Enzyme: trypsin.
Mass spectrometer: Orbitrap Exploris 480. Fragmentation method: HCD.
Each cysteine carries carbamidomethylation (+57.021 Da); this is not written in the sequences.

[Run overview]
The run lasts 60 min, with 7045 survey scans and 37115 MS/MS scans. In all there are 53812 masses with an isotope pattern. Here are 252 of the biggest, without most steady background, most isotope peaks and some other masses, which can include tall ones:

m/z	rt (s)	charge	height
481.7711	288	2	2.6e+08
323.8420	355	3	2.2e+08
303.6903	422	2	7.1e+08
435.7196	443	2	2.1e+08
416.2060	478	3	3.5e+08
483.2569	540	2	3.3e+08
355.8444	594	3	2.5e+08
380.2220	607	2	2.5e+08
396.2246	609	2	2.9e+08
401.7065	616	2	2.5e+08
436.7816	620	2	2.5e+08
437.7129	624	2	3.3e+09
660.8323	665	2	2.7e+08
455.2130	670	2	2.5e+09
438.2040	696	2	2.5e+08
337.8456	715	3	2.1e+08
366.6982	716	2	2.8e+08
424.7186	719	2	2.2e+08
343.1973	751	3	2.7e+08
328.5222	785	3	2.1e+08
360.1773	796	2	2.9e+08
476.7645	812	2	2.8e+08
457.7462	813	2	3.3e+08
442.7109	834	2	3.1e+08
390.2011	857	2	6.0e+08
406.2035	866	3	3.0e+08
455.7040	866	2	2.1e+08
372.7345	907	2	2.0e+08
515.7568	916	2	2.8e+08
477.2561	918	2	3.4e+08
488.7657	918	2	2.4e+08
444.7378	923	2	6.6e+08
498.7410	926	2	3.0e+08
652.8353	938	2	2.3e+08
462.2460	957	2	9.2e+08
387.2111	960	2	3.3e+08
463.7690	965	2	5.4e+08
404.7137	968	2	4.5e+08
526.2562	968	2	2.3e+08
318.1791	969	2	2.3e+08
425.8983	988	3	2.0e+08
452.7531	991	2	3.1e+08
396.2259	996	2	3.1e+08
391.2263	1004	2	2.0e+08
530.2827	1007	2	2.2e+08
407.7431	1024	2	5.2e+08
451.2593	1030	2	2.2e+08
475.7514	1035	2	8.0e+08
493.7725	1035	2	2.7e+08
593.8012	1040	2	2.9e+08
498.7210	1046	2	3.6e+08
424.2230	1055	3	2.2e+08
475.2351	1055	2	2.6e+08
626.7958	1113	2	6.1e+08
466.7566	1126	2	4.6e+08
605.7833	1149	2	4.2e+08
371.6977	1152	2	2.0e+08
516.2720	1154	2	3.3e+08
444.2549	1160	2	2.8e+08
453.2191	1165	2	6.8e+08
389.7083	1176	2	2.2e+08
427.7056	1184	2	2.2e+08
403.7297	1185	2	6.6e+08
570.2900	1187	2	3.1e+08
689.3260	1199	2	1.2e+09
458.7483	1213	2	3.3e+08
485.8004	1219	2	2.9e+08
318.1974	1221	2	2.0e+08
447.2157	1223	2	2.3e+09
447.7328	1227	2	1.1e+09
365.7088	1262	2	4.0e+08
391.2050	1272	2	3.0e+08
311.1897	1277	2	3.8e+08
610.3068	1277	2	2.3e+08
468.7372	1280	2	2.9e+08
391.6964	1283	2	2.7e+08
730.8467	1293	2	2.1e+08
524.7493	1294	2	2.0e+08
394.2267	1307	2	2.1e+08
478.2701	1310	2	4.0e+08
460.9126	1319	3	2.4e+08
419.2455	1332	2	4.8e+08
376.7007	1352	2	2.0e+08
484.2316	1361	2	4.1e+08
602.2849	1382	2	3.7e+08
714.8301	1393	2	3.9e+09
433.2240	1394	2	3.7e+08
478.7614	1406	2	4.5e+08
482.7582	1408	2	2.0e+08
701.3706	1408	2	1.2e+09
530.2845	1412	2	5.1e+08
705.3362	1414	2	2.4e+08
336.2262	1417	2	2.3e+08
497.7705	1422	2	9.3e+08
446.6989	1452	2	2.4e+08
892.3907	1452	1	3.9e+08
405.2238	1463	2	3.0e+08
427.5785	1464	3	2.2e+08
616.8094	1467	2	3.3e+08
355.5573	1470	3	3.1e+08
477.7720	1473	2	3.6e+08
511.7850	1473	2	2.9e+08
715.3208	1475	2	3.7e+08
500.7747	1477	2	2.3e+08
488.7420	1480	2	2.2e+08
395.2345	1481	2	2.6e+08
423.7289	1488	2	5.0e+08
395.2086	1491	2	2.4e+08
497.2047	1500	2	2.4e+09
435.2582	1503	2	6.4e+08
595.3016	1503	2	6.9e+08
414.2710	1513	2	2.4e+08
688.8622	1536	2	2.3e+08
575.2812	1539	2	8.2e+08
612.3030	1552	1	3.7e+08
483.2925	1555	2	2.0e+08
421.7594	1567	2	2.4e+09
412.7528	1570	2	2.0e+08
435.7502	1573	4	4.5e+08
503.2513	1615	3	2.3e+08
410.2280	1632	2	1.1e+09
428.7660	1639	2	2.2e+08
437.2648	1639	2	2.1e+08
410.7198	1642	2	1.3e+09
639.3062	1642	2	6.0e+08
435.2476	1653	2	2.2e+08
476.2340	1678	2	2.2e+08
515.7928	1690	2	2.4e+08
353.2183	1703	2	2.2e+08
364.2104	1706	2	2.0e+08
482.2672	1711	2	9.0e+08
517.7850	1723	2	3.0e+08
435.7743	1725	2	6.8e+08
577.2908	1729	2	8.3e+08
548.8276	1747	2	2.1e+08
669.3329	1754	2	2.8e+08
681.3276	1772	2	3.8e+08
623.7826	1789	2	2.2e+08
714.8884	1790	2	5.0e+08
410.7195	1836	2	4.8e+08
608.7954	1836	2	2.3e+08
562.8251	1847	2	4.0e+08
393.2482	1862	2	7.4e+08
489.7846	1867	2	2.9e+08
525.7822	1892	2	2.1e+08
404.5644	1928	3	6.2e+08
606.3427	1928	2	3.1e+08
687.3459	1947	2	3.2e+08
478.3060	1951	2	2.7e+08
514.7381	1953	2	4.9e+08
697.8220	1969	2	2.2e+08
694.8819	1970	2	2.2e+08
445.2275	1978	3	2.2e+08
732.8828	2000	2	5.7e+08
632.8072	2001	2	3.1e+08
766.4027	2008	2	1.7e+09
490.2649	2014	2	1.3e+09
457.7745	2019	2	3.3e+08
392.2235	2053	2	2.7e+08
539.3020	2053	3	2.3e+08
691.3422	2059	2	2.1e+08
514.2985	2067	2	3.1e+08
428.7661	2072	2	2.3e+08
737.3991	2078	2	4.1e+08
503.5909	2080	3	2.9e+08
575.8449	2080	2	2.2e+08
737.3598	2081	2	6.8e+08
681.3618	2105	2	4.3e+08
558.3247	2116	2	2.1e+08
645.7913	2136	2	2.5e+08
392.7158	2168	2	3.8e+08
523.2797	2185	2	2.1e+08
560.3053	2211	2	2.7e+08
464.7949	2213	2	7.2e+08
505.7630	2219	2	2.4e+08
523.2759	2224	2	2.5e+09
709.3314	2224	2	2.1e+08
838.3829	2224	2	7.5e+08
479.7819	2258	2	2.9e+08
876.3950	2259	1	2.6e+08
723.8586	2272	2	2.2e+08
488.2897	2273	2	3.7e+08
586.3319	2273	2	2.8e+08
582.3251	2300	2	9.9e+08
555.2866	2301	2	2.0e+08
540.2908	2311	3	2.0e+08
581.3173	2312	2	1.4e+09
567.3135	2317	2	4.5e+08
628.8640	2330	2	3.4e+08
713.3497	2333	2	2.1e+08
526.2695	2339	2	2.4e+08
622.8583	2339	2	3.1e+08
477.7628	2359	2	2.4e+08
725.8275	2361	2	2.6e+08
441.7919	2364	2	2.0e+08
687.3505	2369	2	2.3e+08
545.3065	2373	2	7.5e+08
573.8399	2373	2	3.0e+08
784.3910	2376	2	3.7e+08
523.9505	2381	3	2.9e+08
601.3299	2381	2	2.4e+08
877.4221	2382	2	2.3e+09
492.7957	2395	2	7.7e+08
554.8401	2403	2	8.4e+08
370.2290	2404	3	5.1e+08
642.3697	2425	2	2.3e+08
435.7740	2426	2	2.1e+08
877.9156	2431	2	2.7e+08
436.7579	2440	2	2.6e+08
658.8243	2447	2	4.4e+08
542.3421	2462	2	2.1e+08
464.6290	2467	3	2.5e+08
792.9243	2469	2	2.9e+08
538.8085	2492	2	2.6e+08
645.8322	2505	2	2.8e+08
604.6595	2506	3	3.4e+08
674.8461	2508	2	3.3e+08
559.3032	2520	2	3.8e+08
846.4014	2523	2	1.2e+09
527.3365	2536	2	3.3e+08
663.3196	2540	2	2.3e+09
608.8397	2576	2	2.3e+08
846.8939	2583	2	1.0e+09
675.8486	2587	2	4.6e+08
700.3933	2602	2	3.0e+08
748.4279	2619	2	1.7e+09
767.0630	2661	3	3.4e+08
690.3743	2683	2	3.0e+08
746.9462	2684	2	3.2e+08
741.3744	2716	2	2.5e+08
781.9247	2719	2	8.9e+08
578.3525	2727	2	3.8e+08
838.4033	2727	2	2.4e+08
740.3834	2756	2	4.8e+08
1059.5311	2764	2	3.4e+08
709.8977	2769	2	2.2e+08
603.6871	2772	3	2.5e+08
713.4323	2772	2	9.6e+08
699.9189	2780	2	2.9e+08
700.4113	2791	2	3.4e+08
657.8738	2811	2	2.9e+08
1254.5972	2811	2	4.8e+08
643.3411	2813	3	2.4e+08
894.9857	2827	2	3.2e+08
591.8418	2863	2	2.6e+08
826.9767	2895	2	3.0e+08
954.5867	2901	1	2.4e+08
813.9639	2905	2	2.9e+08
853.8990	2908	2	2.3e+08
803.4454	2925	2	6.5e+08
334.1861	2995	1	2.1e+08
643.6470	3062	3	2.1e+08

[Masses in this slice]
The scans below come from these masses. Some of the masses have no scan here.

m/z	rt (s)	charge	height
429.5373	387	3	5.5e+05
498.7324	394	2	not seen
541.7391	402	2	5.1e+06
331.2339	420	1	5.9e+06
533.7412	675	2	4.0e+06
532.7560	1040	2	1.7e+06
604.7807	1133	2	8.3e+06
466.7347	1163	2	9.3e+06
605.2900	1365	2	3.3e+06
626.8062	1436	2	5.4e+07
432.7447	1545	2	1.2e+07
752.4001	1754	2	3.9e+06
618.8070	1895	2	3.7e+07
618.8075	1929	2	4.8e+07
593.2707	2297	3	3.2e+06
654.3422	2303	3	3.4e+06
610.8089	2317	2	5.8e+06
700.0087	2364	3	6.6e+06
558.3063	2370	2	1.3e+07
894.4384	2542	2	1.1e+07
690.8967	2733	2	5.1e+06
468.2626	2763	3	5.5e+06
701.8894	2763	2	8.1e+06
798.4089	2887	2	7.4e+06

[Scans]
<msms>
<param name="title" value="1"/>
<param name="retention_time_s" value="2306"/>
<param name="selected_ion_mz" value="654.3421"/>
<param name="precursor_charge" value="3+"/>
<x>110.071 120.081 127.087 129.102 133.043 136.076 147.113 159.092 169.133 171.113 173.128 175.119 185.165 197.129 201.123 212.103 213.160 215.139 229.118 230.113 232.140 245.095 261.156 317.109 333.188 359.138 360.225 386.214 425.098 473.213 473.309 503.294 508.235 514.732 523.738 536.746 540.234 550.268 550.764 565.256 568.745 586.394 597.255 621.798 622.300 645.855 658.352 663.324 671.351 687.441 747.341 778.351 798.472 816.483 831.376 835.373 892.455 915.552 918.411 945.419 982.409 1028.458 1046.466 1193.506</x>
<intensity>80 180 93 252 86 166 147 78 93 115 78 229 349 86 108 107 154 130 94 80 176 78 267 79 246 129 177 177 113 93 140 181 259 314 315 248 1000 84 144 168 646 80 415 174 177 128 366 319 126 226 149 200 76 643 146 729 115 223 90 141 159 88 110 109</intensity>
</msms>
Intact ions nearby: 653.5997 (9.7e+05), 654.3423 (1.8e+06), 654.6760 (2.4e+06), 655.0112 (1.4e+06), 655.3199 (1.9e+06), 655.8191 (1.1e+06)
Proposed sequence: TQRPSTCNTVETLLVNK
Assignment confidence: confident, 99%
Fragment matches:
ion	m/z
y7	816.48
b9^2	523.74
b9-H2O^2	514.73
y2	261.16
y1-H2O	129.10
y6	687.44
y8	915.55
b3	386.21
y3	360.23
y1	147.11
b7	831.38
b8	945.42
y4	473.31
b6	671.35
b9	1046.47
b2-H2O	212.10
b8^2	473.21
b9-H2O	1028.46
C(cam) immonium	133.04
y5	586.39
b2	230.11
y7-H2O	798.47

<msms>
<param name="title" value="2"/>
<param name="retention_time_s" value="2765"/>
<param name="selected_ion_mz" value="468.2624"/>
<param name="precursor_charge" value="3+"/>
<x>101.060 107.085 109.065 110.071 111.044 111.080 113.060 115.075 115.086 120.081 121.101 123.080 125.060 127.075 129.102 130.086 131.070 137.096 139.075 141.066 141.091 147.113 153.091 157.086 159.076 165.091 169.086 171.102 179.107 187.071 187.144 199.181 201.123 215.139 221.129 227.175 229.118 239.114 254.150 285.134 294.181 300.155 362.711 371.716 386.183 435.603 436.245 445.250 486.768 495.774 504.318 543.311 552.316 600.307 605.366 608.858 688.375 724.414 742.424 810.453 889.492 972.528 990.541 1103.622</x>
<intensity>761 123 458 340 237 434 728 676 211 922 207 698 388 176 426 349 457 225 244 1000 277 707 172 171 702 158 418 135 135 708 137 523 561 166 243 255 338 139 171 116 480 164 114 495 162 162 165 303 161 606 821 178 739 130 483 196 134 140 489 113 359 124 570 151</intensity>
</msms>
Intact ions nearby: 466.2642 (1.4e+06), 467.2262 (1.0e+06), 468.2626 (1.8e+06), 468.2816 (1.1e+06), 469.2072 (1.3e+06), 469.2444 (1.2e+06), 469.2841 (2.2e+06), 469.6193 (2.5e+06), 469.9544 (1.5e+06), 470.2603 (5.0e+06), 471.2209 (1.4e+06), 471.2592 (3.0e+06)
Proposed sequence: ADILTFHTPLFK
Assignment confidence: confident, 99%
Fragment matches:
ion	m/z
F immonium	120.08
y4	504.32
y9^2	552.32
b2	187.07
y1	147.11
a2	159.08
y8^2	495.77
y8	990.54
internal DI-CO	201.12
internal IL-CO	199.18
y6^2	371.72
y6	742.42
y5	605.37
y2	294.18
y1-H2O	129.10
y7	889.49
y1-NH3	130.09
H immonium	110.07
internal DI	229.12
y7^2	445.25
internal IL	227.18
y10^2	608.86
y9-H2O^2	543.31
internal LT	215.14
y7-H2O^2	436.25
b3	300.16
internal TFH	386.18
y8-H2O^2	486.77
y9	1103.62
y6-H2O	724.41
internal HT	239.11
internal LT-CO	187.14
y8-H2O	972.53
internal FH	285.13
y6-H2O^2	362.71

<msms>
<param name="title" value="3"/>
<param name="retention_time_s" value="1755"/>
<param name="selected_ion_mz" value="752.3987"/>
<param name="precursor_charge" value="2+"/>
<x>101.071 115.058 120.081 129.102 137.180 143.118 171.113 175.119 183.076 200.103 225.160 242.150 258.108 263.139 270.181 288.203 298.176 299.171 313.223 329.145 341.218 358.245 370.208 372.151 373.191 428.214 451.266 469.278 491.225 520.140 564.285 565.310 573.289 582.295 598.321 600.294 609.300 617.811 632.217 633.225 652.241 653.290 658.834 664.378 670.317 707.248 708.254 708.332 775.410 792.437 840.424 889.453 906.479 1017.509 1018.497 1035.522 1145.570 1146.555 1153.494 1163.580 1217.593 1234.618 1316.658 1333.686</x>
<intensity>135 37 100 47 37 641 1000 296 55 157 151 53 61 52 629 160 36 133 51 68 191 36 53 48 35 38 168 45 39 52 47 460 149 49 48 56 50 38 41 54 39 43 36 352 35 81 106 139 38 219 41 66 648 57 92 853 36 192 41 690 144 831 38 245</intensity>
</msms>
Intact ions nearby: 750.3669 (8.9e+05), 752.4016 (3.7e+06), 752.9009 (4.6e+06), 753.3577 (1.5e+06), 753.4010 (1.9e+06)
Proposed sequence: AVVAQENQVNYIR
Assignment confidence: confident, 99%
Fragment matches:
ion	m/z
b2	171.11
y8	1035.52
y10	1234.62
y9	1163.58
y7	906.48
a2	143.12
b3	270.18
y4	565.31
y5	664.38
y1	175.12
y11	1333.69
y6	792.44
y9-NH3	1146.56
b4	341.22
y3	451.27
y2	288.20
internal AQ	200.10
y9-H2O^2	573.29
y10-NH3	1217.59
Q immonium	101.07
internal VAQ	299.17
y8-NH3	1018.50
internal AQE	329.15
y7-NH3	889.45
internal QE	258.11
y8-H2O	1017.51
a4	313.22
y10-NH3^2	609.30
y9^2	582.30
b6	598.32
internal QEN	372.15
b5	469.28
b8	840.42
y6-NH3	775.41
y11-NH3	1316.66
y10^2	617.81
internal VAQE	428.21
y11-NH3^2	658.83
y9-H2O	1145.57

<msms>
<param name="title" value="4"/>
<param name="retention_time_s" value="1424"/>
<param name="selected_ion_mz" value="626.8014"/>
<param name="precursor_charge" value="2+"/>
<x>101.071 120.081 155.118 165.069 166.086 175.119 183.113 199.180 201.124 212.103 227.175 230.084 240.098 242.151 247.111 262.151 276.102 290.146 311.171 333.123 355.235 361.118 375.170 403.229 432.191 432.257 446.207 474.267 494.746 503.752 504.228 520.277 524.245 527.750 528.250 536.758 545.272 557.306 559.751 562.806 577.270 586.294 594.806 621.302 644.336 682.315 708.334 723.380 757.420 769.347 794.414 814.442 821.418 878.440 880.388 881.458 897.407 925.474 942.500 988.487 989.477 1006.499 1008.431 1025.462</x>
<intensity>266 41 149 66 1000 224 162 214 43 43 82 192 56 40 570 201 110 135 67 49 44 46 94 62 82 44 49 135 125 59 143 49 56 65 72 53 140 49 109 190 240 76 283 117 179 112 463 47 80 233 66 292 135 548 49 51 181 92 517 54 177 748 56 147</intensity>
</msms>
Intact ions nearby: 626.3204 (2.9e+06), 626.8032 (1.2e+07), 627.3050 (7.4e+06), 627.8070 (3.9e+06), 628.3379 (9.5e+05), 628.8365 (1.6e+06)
Proposed sequence: VM(ox)QGLSM(ox)AIDR
Assignment confidence: fairly confident, 90%
Fragment matches:
ion	m/z
y9	1006.50
b2	247.11
y8	878.44
y9-CH4SO	942.50
y6	708.33
y8-CH4SO	814.44
p-CH4SO^2	594.81
Q immonium	101.07
y10^2	577.27
y1	175.12
y6-CH4SO	644.34
y9-NH3	989.48
b2-CH4SO	183.11
b5	545.27
y7	821.42
y4	474.27
y2	290.15
y9-H2O^2	494.75
y5	621.30
internal M(ox)Q	276.10
b3	375.17
b4	432.19
y7-CH4SO	757.42
b5-NH3	528.25
b3-CH4SO	311.17
y3	403.23
y9^2	503.75
y9-H2O	988.49
internal M(ox)QGL	446.21
y5-CH4SO	557.31
internal M(ox)QG	333.12
internal LS	201.12

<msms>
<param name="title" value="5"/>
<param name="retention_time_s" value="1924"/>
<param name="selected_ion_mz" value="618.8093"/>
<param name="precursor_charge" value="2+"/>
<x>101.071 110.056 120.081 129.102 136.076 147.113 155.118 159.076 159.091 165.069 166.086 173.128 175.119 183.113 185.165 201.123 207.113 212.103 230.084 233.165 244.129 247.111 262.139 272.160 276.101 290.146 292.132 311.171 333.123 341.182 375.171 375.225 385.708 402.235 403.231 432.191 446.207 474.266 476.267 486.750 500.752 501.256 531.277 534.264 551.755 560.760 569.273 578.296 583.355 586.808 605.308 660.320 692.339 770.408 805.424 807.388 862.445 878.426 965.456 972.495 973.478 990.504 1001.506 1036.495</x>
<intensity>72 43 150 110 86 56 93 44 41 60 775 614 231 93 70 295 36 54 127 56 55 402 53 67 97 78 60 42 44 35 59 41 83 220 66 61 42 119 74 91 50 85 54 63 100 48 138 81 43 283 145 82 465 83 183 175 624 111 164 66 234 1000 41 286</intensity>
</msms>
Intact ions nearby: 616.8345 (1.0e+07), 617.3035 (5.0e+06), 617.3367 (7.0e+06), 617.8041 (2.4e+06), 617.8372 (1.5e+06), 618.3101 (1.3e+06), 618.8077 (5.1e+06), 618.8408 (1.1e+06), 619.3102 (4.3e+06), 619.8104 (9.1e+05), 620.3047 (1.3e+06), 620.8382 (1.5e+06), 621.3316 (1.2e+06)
Relative to scan 4, the neutral mass is about 15.98 Da lighter. The peaks in common include scan 4's b2, b3, b4, y1, y2, y3 and y4. Moved by the same mass: that scan's y5 to 605.31, y6 to 692.34, y7 to 805.42, y8 to 862.45, y9 to 990.50.
Proposed sequence: VM(ox)QGLSMAIDR
Assignment confidence: confident, 99%
Fragment matches:
ion	m/z
y9	990.50
y8	862.45
internal LS-CO	173.13
y6	692.34
b2	247.11
internal LS	201.12
p-CH4SO^2	586.81
y9-NH3	973.48
y1	175.12
y7	805.42
y5	605.31
y10^2	569.27
y4	474.27
internal M(ox)Q	276.10
b2-CH4SO	183.11
y9-H2O^2	486.75
y2	290.15
Q immonium	101.07
y3	403.23
y9-H2O	972.50
b4	432.19
b3	375.17
y10-NH3^2	560.76
internal M(ox)QG	333.12
b3-CH4SO	311.17
internal M(ox)QGL	446.21

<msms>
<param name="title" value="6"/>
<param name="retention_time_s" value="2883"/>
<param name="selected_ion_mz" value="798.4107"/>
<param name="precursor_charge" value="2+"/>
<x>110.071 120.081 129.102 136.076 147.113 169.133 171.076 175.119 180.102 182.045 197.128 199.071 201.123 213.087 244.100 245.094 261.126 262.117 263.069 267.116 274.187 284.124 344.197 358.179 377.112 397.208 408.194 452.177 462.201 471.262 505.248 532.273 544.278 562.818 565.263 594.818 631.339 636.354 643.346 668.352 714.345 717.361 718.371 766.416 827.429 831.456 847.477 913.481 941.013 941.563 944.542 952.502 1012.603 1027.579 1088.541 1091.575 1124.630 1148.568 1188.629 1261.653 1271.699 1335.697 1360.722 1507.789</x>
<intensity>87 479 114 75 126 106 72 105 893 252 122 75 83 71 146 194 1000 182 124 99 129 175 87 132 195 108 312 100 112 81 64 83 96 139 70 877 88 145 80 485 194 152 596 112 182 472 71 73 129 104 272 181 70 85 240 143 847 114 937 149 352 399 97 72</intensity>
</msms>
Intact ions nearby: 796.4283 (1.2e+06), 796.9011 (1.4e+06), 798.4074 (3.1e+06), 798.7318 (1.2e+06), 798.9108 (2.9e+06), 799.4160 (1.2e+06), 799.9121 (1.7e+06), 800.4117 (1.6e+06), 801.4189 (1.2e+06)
Proposed sequence: IM(ox)FPM(ox)IISVEEVR
Assignment confidence: confident, 99%
Fragment matches:
ion	m/z
b2	261.13
y10	1188.63
y10^2	594.82
y10-CH4SO	1124.63
y6	718.37
y11^2	668.35
F immonium	120.08
y7	831.46
y11	1335.70
y11-CH4SO	1271.70
b3	408.19
y8	944.54
internal PM(ox)	245.09
y11-CH4SO^2	636.35
y9	1091.58
y10-CH4SO^2	562.82
internal PM(ox)I	358.18
y2	274.19
b2-CH4SO	197.13
p-CH4SO^2	766.42
y1	175.12
y5	631.34
b3-CH4SO	344.20
y9-CH4SO	1027.58
y4	532.27
internal IS	201.12
internal PM(ox)II	471.26
b4	505.25

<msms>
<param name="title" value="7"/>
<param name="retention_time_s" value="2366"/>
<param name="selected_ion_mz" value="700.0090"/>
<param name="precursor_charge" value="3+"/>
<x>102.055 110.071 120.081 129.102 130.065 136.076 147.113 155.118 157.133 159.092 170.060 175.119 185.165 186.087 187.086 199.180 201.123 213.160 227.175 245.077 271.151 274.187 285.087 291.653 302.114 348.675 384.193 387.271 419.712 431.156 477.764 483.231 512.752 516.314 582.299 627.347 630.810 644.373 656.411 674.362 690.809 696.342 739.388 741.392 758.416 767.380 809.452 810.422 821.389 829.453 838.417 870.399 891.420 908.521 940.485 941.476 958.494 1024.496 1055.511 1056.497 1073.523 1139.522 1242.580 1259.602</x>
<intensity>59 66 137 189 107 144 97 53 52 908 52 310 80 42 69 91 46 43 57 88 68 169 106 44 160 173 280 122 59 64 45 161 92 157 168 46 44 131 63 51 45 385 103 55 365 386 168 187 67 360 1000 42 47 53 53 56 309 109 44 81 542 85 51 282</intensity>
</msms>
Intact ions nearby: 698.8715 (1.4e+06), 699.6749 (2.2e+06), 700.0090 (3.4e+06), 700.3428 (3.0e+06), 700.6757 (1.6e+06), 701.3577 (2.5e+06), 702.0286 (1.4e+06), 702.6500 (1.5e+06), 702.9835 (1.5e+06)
Proposed sequence: RNPDVNAAWDEANQEIVR at M+1
Assignment confidence: confident, 99%
Fragment matches:
ion	m/z
b8	838.42
W immonium	159.09
y9	1073.52
b7	767.38
b6	696.34
y6	758.42
y7	829.45
y1	175.12
y8	958.49
y10	1259.60
b7^2	384.19
a8	810.42
b6^2	348.68
y2	274.19
b5	582.30
b4	483.23
internal WD	302.11
y4	516.31
y5	644.37
y3	387.27
b9	1024.50
a7	739.39
b9^2	512.75
internal DE	245.08
b10	1139.52
y9-NH3	1056.50
internal IV-CO	185.17
b2	271.15
b8-NH3	821.39
internal WDE	431.16
E immonium	102.06
b8^2	419.71
y8-NH3	941.48
y6-NH3	741.39
y8-H2O	940.49
y10-NH3	1242.58
y5-NH3	627.35
y9-H2O	1055.51
b5^2	291.65
internal IV	213.16
internal NA	186.09

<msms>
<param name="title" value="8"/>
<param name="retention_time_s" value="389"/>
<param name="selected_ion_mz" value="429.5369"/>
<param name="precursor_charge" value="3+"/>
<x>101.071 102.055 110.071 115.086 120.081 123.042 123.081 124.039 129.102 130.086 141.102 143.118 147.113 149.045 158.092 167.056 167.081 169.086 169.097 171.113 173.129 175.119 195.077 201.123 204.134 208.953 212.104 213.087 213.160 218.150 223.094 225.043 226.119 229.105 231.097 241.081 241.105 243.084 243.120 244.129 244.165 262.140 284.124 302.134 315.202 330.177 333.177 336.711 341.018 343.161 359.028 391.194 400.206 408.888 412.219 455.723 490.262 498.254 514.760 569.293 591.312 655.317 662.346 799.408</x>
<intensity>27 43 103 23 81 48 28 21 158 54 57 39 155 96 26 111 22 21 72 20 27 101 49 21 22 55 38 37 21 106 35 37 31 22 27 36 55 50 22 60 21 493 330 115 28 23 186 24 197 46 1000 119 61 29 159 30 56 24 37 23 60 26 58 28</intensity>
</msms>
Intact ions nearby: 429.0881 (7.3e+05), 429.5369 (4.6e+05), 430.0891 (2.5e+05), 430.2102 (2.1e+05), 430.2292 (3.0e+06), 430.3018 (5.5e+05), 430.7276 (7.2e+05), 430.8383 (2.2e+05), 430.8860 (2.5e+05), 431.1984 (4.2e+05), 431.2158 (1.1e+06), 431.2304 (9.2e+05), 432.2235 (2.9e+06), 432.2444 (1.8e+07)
Proposed sequence: EETQHATVSER
Assignment confidence: confident, 99%
Fragment matches:
ion	m/z
y3	391.19
H immonium	110.07
y1	175.12
y7^2	400.21
y5	591.31
y6	662.35
y4	490.26
a1	102.06
y9^2	514.76
b2-H2O	241.08
y8-NH3^2	455.72
y7	799.41
Q immonium	101.07
a2	231.10
y1-NH3	158.09

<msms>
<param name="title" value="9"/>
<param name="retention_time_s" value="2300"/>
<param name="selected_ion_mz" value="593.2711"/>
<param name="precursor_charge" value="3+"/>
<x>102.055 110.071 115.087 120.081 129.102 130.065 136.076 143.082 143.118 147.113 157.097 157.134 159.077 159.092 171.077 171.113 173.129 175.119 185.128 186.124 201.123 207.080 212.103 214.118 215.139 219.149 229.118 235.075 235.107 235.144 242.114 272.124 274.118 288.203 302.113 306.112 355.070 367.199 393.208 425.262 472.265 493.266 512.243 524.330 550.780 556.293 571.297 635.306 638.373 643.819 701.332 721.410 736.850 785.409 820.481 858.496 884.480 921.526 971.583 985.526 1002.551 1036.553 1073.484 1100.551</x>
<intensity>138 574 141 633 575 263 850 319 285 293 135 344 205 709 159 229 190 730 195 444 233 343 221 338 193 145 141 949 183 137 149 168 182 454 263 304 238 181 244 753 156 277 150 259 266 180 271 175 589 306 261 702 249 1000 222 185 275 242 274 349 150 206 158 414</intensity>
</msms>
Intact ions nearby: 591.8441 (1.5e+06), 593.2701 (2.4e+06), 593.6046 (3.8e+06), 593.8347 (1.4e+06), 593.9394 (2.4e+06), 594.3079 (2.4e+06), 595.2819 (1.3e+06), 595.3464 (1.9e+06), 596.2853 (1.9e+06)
Proposed sequence: MSASDWDTVM(ox)NVHLR
Assignment confidence: confident, 98%
Fragment matches:
ion	m/z
y6	785.41
y3	425.26
y1	175.12
W immonium	159.09
y6-CH4SO	721.41
y5	638.37
H immonium	110.07
y2	288.20
y9	1100.55
y8	985.53
y10^2	643.82
y8^2	493.27
y7	884.48
y9^2	550.78
y11^2	701.33
y4	524.33
y6^2	393.21
y8-CH4SO	921.53
y7-CH4SO	820.48
y9-CH4SO	1036.55
y10-NH3^2	635.31

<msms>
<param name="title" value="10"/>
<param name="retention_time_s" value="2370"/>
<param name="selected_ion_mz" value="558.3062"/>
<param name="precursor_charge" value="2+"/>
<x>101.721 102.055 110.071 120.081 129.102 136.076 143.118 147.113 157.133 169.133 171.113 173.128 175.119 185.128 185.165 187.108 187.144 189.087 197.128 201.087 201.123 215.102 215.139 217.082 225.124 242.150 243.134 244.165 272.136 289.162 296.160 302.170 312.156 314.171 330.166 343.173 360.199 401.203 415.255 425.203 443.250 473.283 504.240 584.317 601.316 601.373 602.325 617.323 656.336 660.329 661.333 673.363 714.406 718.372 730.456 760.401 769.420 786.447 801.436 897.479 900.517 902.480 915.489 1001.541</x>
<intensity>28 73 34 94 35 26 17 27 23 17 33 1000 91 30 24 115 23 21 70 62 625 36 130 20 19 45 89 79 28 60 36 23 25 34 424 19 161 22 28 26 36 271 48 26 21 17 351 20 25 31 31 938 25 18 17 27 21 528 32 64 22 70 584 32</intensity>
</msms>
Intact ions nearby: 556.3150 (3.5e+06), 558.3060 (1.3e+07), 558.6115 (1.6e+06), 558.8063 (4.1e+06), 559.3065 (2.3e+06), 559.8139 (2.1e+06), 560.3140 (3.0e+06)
Proposed sequence: SLEIAELANR
Assignment confidence: confident, 99%
Fragment matches:
ion	m/z
a2	173.13
y6	673.36
b2	201.12
y8	915.49
y7	786.45
b3	330.17
y5	602.33
y4	473.28
y3	360.20
internal LE-CO	215.14
y1	175.12
internal LE	243.13
E immonium	102.06
y8-H2O	897.48
internal AE	201.09
y2	289.16
internal EIA-H2O	296.16
b4	443.25
internal EIA	314.17
internal IA	185.13
a4	415.26
y2-NH3	272.14
y5-H2O	584.32
y6-NH3	656.34
b3-H2O	312.16
internal IA-CO	157.13
a3	302.17
y7-NH3	769.42
y3-NH3	343.17
internal LE-H2O	225.12

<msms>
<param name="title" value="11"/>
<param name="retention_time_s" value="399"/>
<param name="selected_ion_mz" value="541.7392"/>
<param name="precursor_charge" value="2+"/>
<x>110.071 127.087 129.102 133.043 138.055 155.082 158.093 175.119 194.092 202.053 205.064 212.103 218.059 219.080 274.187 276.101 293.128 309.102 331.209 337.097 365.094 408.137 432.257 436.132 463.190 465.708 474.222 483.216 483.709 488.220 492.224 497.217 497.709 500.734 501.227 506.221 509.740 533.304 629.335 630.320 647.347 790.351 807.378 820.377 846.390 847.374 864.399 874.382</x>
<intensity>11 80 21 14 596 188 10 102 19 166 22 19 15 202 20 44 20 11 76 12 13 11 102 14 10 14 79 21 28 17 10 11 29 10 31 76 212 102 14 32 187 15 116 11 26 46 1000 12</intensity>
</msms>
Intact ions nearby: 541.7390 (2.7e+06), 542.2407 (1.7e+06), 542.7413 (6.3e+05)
Proposed sequence: AM(ox)GCNTTGVR
Assignment confidence: confident, 99%
Fragment matches:
ion	m/z
y8	864.40
p-CH4SO^2	509.74
b2	219.08
b2-CH4SO	155.08
y6	647.35
y7	807.38
y1	175.12
y4	432.26
y5	533.30
y9-CH4SO^2	474.22
y3	331.21
y9^2	506.22
y8-NH3	847.37
b3	276.10
y6-NH3	630.32
y9-NH3^2	497.71
y8-H2O	846.39
internal M(ox)G	205.06
y2	274.19
b3-CH4SO	212.10
internal GC	218.06
y7-NH3	790.35
b4	436.13
y6-H2O	629.34
C(cam) immonium	133.04
internal M(ox)GC	365.09
y9-H2O^2	497.22
a4	408.14
y1-NH3	158.09

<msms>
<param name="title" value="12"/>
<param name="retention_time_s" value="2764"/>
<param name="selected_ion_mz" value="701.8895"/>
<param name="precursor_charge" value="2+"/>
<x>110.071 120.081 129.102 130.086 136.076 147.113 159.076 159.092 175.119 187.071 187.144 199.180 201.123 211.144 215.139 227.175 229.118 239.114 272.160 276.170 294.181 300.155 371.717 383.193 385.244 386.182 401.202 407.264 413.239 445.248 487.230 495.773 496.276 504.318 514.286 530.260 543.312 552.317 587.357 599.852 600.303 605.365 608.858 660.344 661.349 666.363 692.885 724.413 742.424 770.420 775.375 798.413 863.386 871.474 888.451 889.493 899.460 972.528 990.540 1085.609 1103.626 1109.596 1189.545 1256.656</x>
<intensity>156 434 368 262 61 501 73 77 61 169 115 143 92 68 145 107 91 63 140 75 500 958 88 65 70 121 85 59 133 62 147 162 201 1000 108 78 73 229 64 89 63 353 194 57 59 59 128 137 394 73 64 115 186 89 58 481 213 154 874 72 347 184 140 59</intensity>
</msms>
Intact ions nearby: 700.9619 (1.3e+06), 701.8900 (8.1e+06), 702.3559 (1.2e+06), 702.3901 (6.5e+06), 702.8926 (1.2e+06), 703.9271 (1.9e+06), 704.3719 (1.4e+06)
Same neutral mass as scan 2, in a different charge state and at about the same time. The peaks in common include scan 2's y6^2, y7, y7^2, y8, y8^2, y9, y9^2 and y10^2.
Proposed sequence: ADILTFHTPLFK
Assignment confidence: confident, 99%
Fragment matches:
ion	m/z
y4	504.32
b3	300.16
y8	990.54
y1	147.11
y2	294.18
y7	889.49
F immonium	120.08
y6	742.42
y1-H2O	129.10
y5	605.37
y9	1103.63
y1-NH3	130.09
y9^2	552.32
b8	899.46
b5-H2O	496.28
y10^2	608.86
b10	1109.60
b2	187.07
y8^2	495.77
H immonium	110.07
y8-H2O	972.53
internal TFHT	487.23
internal LT	215.14
internal IL-CO	199.18
a3	272.16
y6-H2O	724.41
b4	413.24
p-H2O^2	692.89
internal TFH	386.18
internal LT-CO	187.14
b7	798.41
b5	514.29
internal IL	227.18
internal DI-CO	201.12
internal DI	229.12
y10-H2O^2	599.85
y7-H2O	871.47
y6^2	371.72
y2-H2O	276.17
a7	770.42
y9-H2O^2	543.31
a2	159.08
y9-H2O	1085.61
a4	385.24
internal PL	211.14
y5-H2O	587.36
internal HT	239.11
y7^2	445.25
b6	661.35
b11	1256.66
y3	407.26

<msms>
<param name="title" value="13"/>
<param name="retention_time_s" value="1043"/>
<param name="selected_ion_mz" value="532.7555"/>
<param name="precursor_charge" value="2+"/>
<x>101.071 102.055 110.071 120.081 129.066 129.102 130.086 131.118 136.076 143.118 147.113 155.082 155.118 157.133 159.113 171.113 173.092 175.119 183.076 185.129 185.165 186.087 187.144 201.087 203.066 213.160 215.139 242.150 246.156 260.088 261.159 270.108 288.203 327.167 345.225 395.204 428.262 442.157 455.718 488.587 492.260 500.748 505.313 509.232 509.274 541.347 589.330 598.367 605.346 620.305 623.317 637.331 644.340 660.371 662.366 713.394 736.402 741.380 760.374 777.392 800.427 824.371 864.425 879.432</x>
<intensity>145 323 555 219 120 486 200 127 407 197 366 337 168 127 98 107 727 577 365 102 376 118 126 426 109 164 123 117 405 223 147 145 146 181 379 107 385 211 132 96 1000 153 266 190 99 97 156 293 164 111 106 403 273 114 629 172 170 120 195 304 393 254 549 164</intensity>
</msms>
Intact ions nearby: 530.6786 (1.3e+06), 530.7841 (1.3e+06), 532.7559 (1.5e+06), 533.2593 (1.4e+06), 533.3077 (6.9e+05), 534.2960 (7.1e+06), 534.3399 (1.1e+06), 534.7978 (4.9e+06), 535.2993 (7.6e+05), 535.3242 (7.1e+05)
Proposed sequence: EASDGIM(ox)VAR
Assignment confidence: confident, 99%
Fragment matches:
ion	m/z
y4	492.26
a2	173.09
y6	662.37
y1	175.12
y8	864.43
b2	201.09
y2	246.16
y8-CH4SO	800.43
y4-CH4SO	428.26
y3	345.23
b2-H2O	183.08
a1	102.06
y7	777.39
y6-CH4SO	598.37
internal SDG	260.09
b5-H2O	442.16
y7-CH4SO	713.39
y5	605.35
b3-H2O	270.11
y5-CH4SO	541.35

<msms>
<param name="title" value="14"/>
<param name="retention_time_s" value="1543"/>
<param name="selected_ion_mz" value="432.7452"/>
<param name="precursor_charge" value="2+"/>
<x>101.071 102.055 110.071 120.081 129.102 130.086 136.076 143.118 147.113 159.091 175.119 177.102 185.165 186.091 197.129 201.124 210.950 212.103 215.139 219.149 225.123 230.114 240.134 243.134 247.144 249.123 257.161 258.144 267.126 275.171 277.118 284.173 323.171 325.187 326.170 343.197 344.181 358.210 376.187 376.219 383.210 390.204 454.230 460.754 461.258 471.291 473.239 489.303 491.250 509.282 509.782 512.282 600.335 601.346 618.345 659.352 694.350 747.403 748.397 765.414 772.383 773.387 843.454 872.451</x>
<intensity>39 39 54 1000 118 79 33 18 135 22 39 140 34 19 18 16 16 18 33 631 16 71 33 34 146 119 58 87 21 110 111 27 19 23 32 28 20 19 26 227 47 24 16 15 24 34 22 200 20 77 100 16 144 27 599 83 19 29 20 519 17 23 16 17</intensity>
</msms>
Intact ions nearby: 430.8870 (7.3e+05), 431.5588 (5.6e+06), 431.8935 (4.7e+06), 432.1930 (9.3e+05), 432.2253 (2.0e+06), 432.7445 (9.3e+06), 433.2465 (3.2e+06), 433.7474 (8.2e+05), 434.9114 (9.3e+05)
Proposed sequence: VFELTQK
Assignment confidence: confident, 99%
Fragment matches:
ion	m/z
F immonium	120.08
a2	219.15
y5	618.35
y6	765.41
y3	376.22
y4	489.30
b2	247.14
y5-H2O	600.34
y1	147.11
internal FE-CO	249.12
y1-H2O	129.10
internal FE	277.12
y2	275.17
y2-NH3	258.14
y1-NH3	130.09
internal TQ	230.11
y2-H2O	257.16
y6^2	383.21
Q immonium	101.07
E immonium	102.06
y4-H2O	471.29
internal EL	243.13
internal LT	215.14
internal ELT-H2O	326.17
y6-H2O	747.40
internal LTQ	343.20
b3	376.19
internal FEL	390.20
internal LTQ-H2O	325.19
internal ELT	344.18
internal FELT	491.25
y3-H2O	358.21
internal TQ-H2O	212.10
internal LT-H2O	197.13
internal EL-H2O	225.12

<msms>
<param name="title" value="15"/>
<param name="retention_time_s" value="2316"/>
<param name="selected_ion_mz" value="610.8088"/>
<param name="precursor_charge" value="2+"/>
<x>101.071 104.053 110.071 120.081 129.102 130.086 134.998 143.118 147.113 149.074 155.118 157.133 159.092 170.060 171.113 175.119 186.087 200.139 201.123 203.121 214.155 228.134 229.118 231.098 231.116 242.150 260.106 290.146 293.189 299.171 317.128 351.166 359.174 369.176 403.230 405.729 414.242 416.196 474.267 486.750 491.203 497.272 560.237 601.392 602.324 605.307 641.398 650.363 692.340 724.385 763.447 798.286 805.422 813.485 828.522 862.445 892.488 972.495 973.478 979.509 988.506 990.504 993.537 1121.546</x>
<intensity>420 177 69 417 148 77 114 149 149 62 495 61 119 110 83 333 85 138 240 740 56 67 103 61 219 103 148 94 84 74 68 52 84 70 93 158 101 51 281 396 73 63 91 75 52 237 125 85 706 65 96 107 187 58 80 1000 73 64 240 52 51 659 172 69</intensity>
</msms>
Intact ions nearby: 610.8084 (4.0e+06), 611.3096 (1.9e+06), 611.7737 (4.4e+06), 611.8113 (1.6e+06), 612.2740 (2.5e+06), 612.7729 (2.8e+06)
Relative to scan 5, the neutral mass is about 16.00 Da lighter. Recurring here: that scan's y2, y3, y4, y5, y6, y7, y8 and y9. Moved by the same mass: scan 5's b2 to 231.12, b3 to 359.17, b4 to 416.20.
Proposed sequence: VMQGLSMAIDR
Assignment confidence: confident, 99%
Fragment matches:
ion	m/z
y8	862.45
a2	203.12
y6	692.34
y9	990.50
Q immonium	101.07
y9-H2O^2	486.75
y1	175.12
y4	474.27
y9-NH3	973.48
internal LS	201.12
y5	605.31
b2	231.12
y7	805.42
M immonium	104.05
internal GL-CO	143.12
internal MQ	260.11
internal ID	229.12
y2	290.15
y3	403.23
internal QG	186.09
b3	359.17
internal GL	171.11
internal QGL	299.17
y10	1121.55
internal MQG	317.13
y9-H2O	972.50
b4	416.20

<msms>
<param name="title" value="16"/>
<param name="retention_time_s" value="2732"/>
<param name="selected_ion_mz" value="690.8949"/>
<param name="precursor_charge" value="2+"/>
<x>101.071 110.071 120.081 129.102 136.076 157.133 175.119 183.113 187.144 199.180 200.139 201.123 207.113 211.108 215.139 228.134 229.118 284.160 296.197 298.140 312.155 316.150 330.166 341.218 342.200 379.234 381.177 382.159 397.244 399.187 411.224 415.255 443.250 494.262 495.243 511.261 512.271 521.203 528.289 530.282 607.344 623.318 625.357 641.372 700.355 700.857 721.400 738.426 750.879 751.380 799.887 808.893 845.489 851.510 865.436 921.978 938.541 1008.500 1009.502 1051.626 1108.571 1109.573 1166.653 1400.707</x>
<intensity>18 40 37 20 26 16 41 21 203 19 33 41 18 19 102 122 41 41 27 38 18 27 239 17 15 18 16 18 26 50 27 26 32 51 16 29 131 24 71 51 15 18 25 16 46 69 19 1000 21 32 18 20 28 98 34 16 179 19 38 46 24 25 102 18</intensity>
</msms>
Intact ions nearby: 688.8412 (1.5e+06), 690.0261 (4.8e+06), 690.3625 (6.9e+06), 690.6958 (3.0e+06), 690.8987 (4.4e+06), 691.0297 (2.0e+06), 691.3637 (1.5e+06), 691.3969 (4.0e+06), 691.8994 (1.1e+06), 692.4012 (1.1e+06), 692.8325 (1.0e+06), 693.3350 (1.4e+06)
Proposed sequence: TLDLSIPLPQGAR
Assignment confidence: confident, 99%
Fragment matches:
ion	m/z
y7	738.43
b3	330.17
a2	187.14
y9	938.54
b5-H2O	512.27
b2	215.14
y11	1166.65
y8	851.51
y5	528.29
b5	530.28
y10	1051.63
internal LD	229.12
internal LS	201.12
y1	175.12
internal DLS-H2O	298.14
b4	443.25
y5-NH3	511.26
internal DLS	316.15
a4	415.26
b6-H2O	625.36
internal LS-H2O	183.11
y7-NH3	721.40
b3-H2O	312.16
Q immonium	101.07
y6	641.37
internal LDL	342.20

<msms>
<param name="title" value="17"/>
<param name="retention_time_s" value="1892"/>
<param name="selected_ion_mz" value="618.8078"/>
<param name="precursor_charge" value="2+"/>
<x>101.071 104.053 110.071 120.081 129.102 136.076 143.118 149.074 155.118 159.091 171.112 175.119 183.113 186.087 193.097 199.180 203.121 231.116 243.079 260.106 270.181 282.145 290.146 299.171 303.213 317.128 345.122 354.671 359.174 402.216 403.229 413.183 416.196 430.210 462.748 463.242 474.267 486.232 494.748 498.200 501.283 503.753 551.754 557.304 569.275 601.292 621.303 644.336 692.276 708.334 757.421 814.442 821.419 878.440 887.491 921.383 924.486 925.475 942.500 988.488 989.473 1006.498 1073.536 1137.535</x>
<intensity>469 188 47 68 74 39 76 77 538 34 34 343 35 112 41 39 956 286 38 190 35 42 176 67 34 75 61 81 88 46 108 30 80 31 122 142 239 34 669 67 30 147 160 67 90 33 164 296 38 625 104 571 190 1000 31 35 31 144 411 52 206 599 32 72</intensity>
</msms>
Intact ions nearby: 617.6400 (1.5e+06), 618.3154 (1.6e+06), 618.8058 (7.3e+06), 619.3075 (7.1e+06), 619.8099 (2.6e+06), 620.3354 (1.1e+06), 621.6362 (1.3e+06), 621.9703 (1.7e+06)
The same precursor as scan 5. A modification may sit on another residue here, which would move the fragments between the two sites. The peaks in common include scan 5's y1, y2, y3, y4 and y10^2.
Proposed sequence: VMQGLSM(ox)AIDR
Assignment confidence: confident, 99%
Fragment matches:
ion	m/z
y8	878.44
a2	203.12
y9-H2O^2	494.75
y6	708.33
y9	1006.50
y8-CH4SO	814.44
Q immonium	101.07
y9-CH4SO	942.50
y1	175.12
y6-CH4SO	644.34
b2	231.12
y4	474.27
y9-NH3	989.47
y7	821.42
internal MQ	260.11
M immonium	104.05
y2	290.15
y5	621.30
y9^2	503.75
internal QG	186.09
y3	403.23
y7-CH4SO	757.42
y10^2	569.28
b3	359.17
y6^2	354.67
b4	416.20
internal GL-CO	143.12
internal MQG	317.13
y10	1137.54
internal QGL	299.17
y5-CH4SO	557.30
y9-H2O	988.49
internal GL	171.11
y10-CH4SO	1073.54
internal MQGL	430.21

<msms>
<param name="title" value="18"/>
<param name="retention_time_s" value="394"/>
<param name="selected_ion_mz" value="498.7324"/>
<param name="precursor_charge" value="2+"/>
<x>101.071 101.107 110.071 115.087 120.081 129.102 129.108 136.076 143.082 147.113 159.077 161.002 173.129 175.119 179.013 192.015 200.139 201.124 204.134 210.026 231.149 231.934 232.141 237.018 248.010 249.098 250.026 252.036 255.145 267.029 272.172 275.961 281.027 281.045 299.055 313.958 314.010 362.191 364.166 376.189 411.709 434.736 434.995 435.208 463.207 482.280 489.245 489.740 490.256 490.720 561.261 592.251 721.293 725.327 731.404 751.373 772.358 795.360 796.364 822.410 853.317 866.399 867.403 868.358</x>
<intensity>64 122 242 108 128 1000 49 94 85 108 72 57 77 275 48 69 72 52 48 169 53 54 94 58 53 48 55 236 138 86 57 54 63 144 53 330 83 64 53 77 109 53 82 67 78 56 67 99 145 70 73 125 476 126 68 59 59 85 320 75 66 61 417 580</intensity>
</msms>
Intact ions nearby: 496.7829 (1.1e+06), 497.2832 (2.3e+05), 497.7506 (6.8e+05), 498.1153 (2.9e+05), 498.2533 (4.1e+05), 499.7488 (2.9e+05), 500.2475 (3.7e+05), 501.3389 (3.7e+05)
Proposed sequence: KFEEQCR
Assignment confidence: confident, 99%
Fragment matches:
ion	m/z
y6	868.36
y5	721.29
y1	175.12
F immonium	120.08
y4	592.25
a1	101.11
y3	463.21
Q immonium	101.07

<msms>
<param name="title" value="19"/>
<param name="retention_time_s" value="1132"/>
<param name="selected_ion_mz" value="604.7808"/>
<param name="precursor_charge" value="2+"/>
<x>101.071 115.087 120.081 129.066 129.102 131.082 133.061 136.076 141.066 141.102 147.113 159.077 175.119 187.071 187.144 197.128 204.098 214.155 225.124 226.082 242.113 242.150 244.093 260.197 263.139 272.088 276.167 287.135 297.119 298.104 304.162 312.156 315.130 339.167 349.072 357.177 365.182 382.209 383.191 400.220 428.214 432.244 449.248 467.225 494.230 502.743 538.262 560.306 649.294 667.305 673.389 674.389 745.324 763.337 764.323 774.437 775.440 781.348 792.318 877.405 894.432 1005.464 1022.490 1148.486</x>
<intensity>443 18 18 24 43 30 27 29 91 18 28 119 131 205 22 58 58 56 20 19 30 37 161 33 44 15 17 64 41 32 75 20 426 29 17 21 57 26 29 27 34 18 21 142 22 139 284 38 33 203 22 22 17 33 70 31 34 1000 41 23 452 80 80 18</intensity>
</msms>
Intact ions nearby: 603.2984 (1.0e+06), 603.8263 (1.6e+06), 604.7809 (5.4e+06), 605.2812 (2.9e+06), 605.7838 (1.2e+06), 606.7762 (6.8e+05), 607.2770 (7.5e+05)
Proposed sequence: ADQINEAYER
Assignment confidence: confident, 99%
Fragment matches:
ion	m/z
y6	781.35
y7	894.43
Q immonium	101.07
b3	315.13
y4	538.26
b2	187.07
y5	667.31
internal DQ	244.09
y3	467.23
y8-H2O^2	502.74
y1	175.12
a2	159.08
y8-NH3	1005.46
y8	1022.49
y2	304.16
y6-NH3	764.32
a3	287.14
internal QI-CO	214.16
b3-H2O	297.12
internal QI	242.15
b4	428.21
y5-H2O	649.29
y6-H2O	763.34
b3-NH3	298.10
Y immonium	136.08
a4	400.22
y7-NH3	877.41
internal DQI	357.18

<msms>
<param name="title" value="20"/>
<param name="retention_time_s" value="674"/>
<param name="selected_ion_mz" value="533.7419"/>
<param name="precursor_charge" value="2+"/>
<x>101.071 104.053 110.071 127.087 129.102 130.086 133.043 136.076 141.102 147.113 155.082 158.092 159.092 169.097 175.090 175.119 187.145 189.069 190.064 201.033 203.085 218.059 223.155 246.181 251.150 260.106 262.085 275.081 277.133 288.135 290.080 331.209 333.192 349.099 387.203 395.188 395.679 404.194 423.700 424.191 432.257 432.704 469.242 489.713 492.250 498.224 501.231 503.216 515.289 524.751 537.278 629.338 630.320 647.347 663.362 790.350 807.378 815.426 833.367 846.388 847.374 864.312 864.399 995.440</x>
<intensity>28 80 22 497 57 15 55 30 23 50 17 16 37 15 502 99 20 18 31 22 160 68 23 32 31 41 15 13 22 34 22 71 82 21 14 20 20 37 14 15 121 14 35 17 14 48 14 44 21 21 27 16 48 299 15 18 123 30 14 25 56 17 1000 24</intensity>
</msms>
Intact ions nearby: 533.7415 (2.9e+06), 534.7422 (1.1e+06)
Against scan 11, this peptide measures about 15.99 Da lighter. Recurring here: scan 11's y1, y3, y4, y6, y7 and y8. Moved by the same mass, divided by the ion's charge: that scan's b2 to 203.09, b3 to 260.11, y9^2 to 498.22.
Proposed sequence: AMGCNTTGVR
Assignment confidence: confident, 99%
Fragment matches:
ion	m/z
y8	864.40
a2	175.09
y6	647.35
b2	203.09
y7	807.38
y4	432.26
y1	175.12
M immonium	104.05
y3	331.21
internal GC	218.06
y8-NH3	847.37
C(cam) immonium	133.04
y6-NH3	630.32
y9^2	498.22
b3	260.11
y7^2	404.19
internal GC-CO	190.06
y8-H2O	846.39
y9	995.44
internal MGC	349.10
y5-H2O	515.29
y7-H2O^2	395.19
y7-NH3^2	395.68
y7-NH3	790.35
internal MG	189.07
y9-NH3^2	489.71
y1-NH3	158.09
y6-H2O	629.34
y8-NH3^2	424.19
y8-H2O^2	423.70
y8^2	432.70
internal CN	275.08

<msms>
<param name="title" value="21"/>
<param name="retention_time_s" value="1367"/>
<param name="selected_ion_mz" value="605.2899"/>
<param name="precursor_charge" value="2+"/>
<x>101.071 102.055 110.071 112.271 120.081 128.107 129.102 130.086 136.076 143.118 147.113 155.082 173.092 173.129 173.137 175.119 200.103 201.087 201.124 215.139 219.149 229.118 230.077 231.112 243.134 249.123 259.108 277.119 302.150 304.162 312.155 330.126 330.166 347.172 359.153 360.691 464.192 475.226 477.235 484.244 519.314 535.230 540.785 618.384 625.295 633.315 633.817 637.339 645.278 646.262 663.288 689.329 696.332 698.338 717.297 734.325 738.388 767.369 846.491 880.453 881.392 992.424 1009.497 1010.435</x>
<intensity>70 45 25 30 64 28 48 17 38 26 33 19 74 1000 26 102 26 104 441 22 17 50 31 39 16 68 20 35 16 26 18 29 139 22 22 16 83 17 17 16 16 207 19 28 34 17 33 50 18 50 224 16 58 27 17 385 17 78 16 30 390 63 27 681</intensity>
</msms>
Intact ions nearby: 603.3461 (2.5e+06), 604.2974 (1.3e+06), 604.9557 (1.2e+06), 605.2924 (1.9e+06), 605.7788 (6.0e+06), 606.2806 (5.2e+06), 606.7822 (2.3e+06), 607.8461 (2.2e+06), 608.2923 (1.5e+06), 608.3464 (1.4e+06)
Proposed sequence: AEELAATYGER
Assignment confidence: fairly confident, 90%
Fragment matches:
ion	m/z
b2	201.09
y1	175.12
y7	767.37
a2	173.09
y6	696.33
E immonium	102.06
Y immonium	136.08
y5	625.30
y8	880.45
b3	330.13
y9	1009.50
y2	304.16

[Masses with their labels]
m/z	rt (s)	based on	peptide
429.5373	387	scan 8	EETQHATVSER
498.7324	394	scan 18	KFEEQCR
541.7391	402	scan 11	AM(ox)GCNTTGVR
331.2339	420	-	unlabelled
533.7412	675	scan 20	AMGCNTTGVR
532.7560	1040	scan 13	EASDGIM(ox)VAR
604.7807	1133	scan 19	ADQINEAYER
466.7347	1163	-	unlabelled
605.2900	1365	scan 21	AEELAATYGER
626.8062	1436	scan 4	VM(ox)QGLSM(ox)AIDR
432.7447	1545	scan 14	VFELTQK
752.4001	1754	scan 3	AVVAQENQVNYIR
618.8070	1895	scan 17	VMQGLSM(ox)AIDR
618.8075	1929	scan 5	VM(ox)QGLSMAIDR
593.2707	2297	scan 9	MSASDWDTVM(ox)NVHLR
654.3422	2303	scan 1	TQRPSTCNTVETLLVNK
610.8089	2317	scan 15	VMQGLSMAIDR
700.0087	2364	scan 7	RNPDVNAAWDEANQEIVR at M+1
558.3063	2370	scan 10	SLEIAELANR
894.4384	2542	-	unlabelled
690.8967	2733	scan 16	TLDLSIPLPQGAR
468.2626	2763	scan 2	ADILTFHTPLFK
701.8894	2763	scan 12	ADILTFHTPLFK
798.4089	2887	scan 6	IM(ox)FPM(ox)IISVEEVR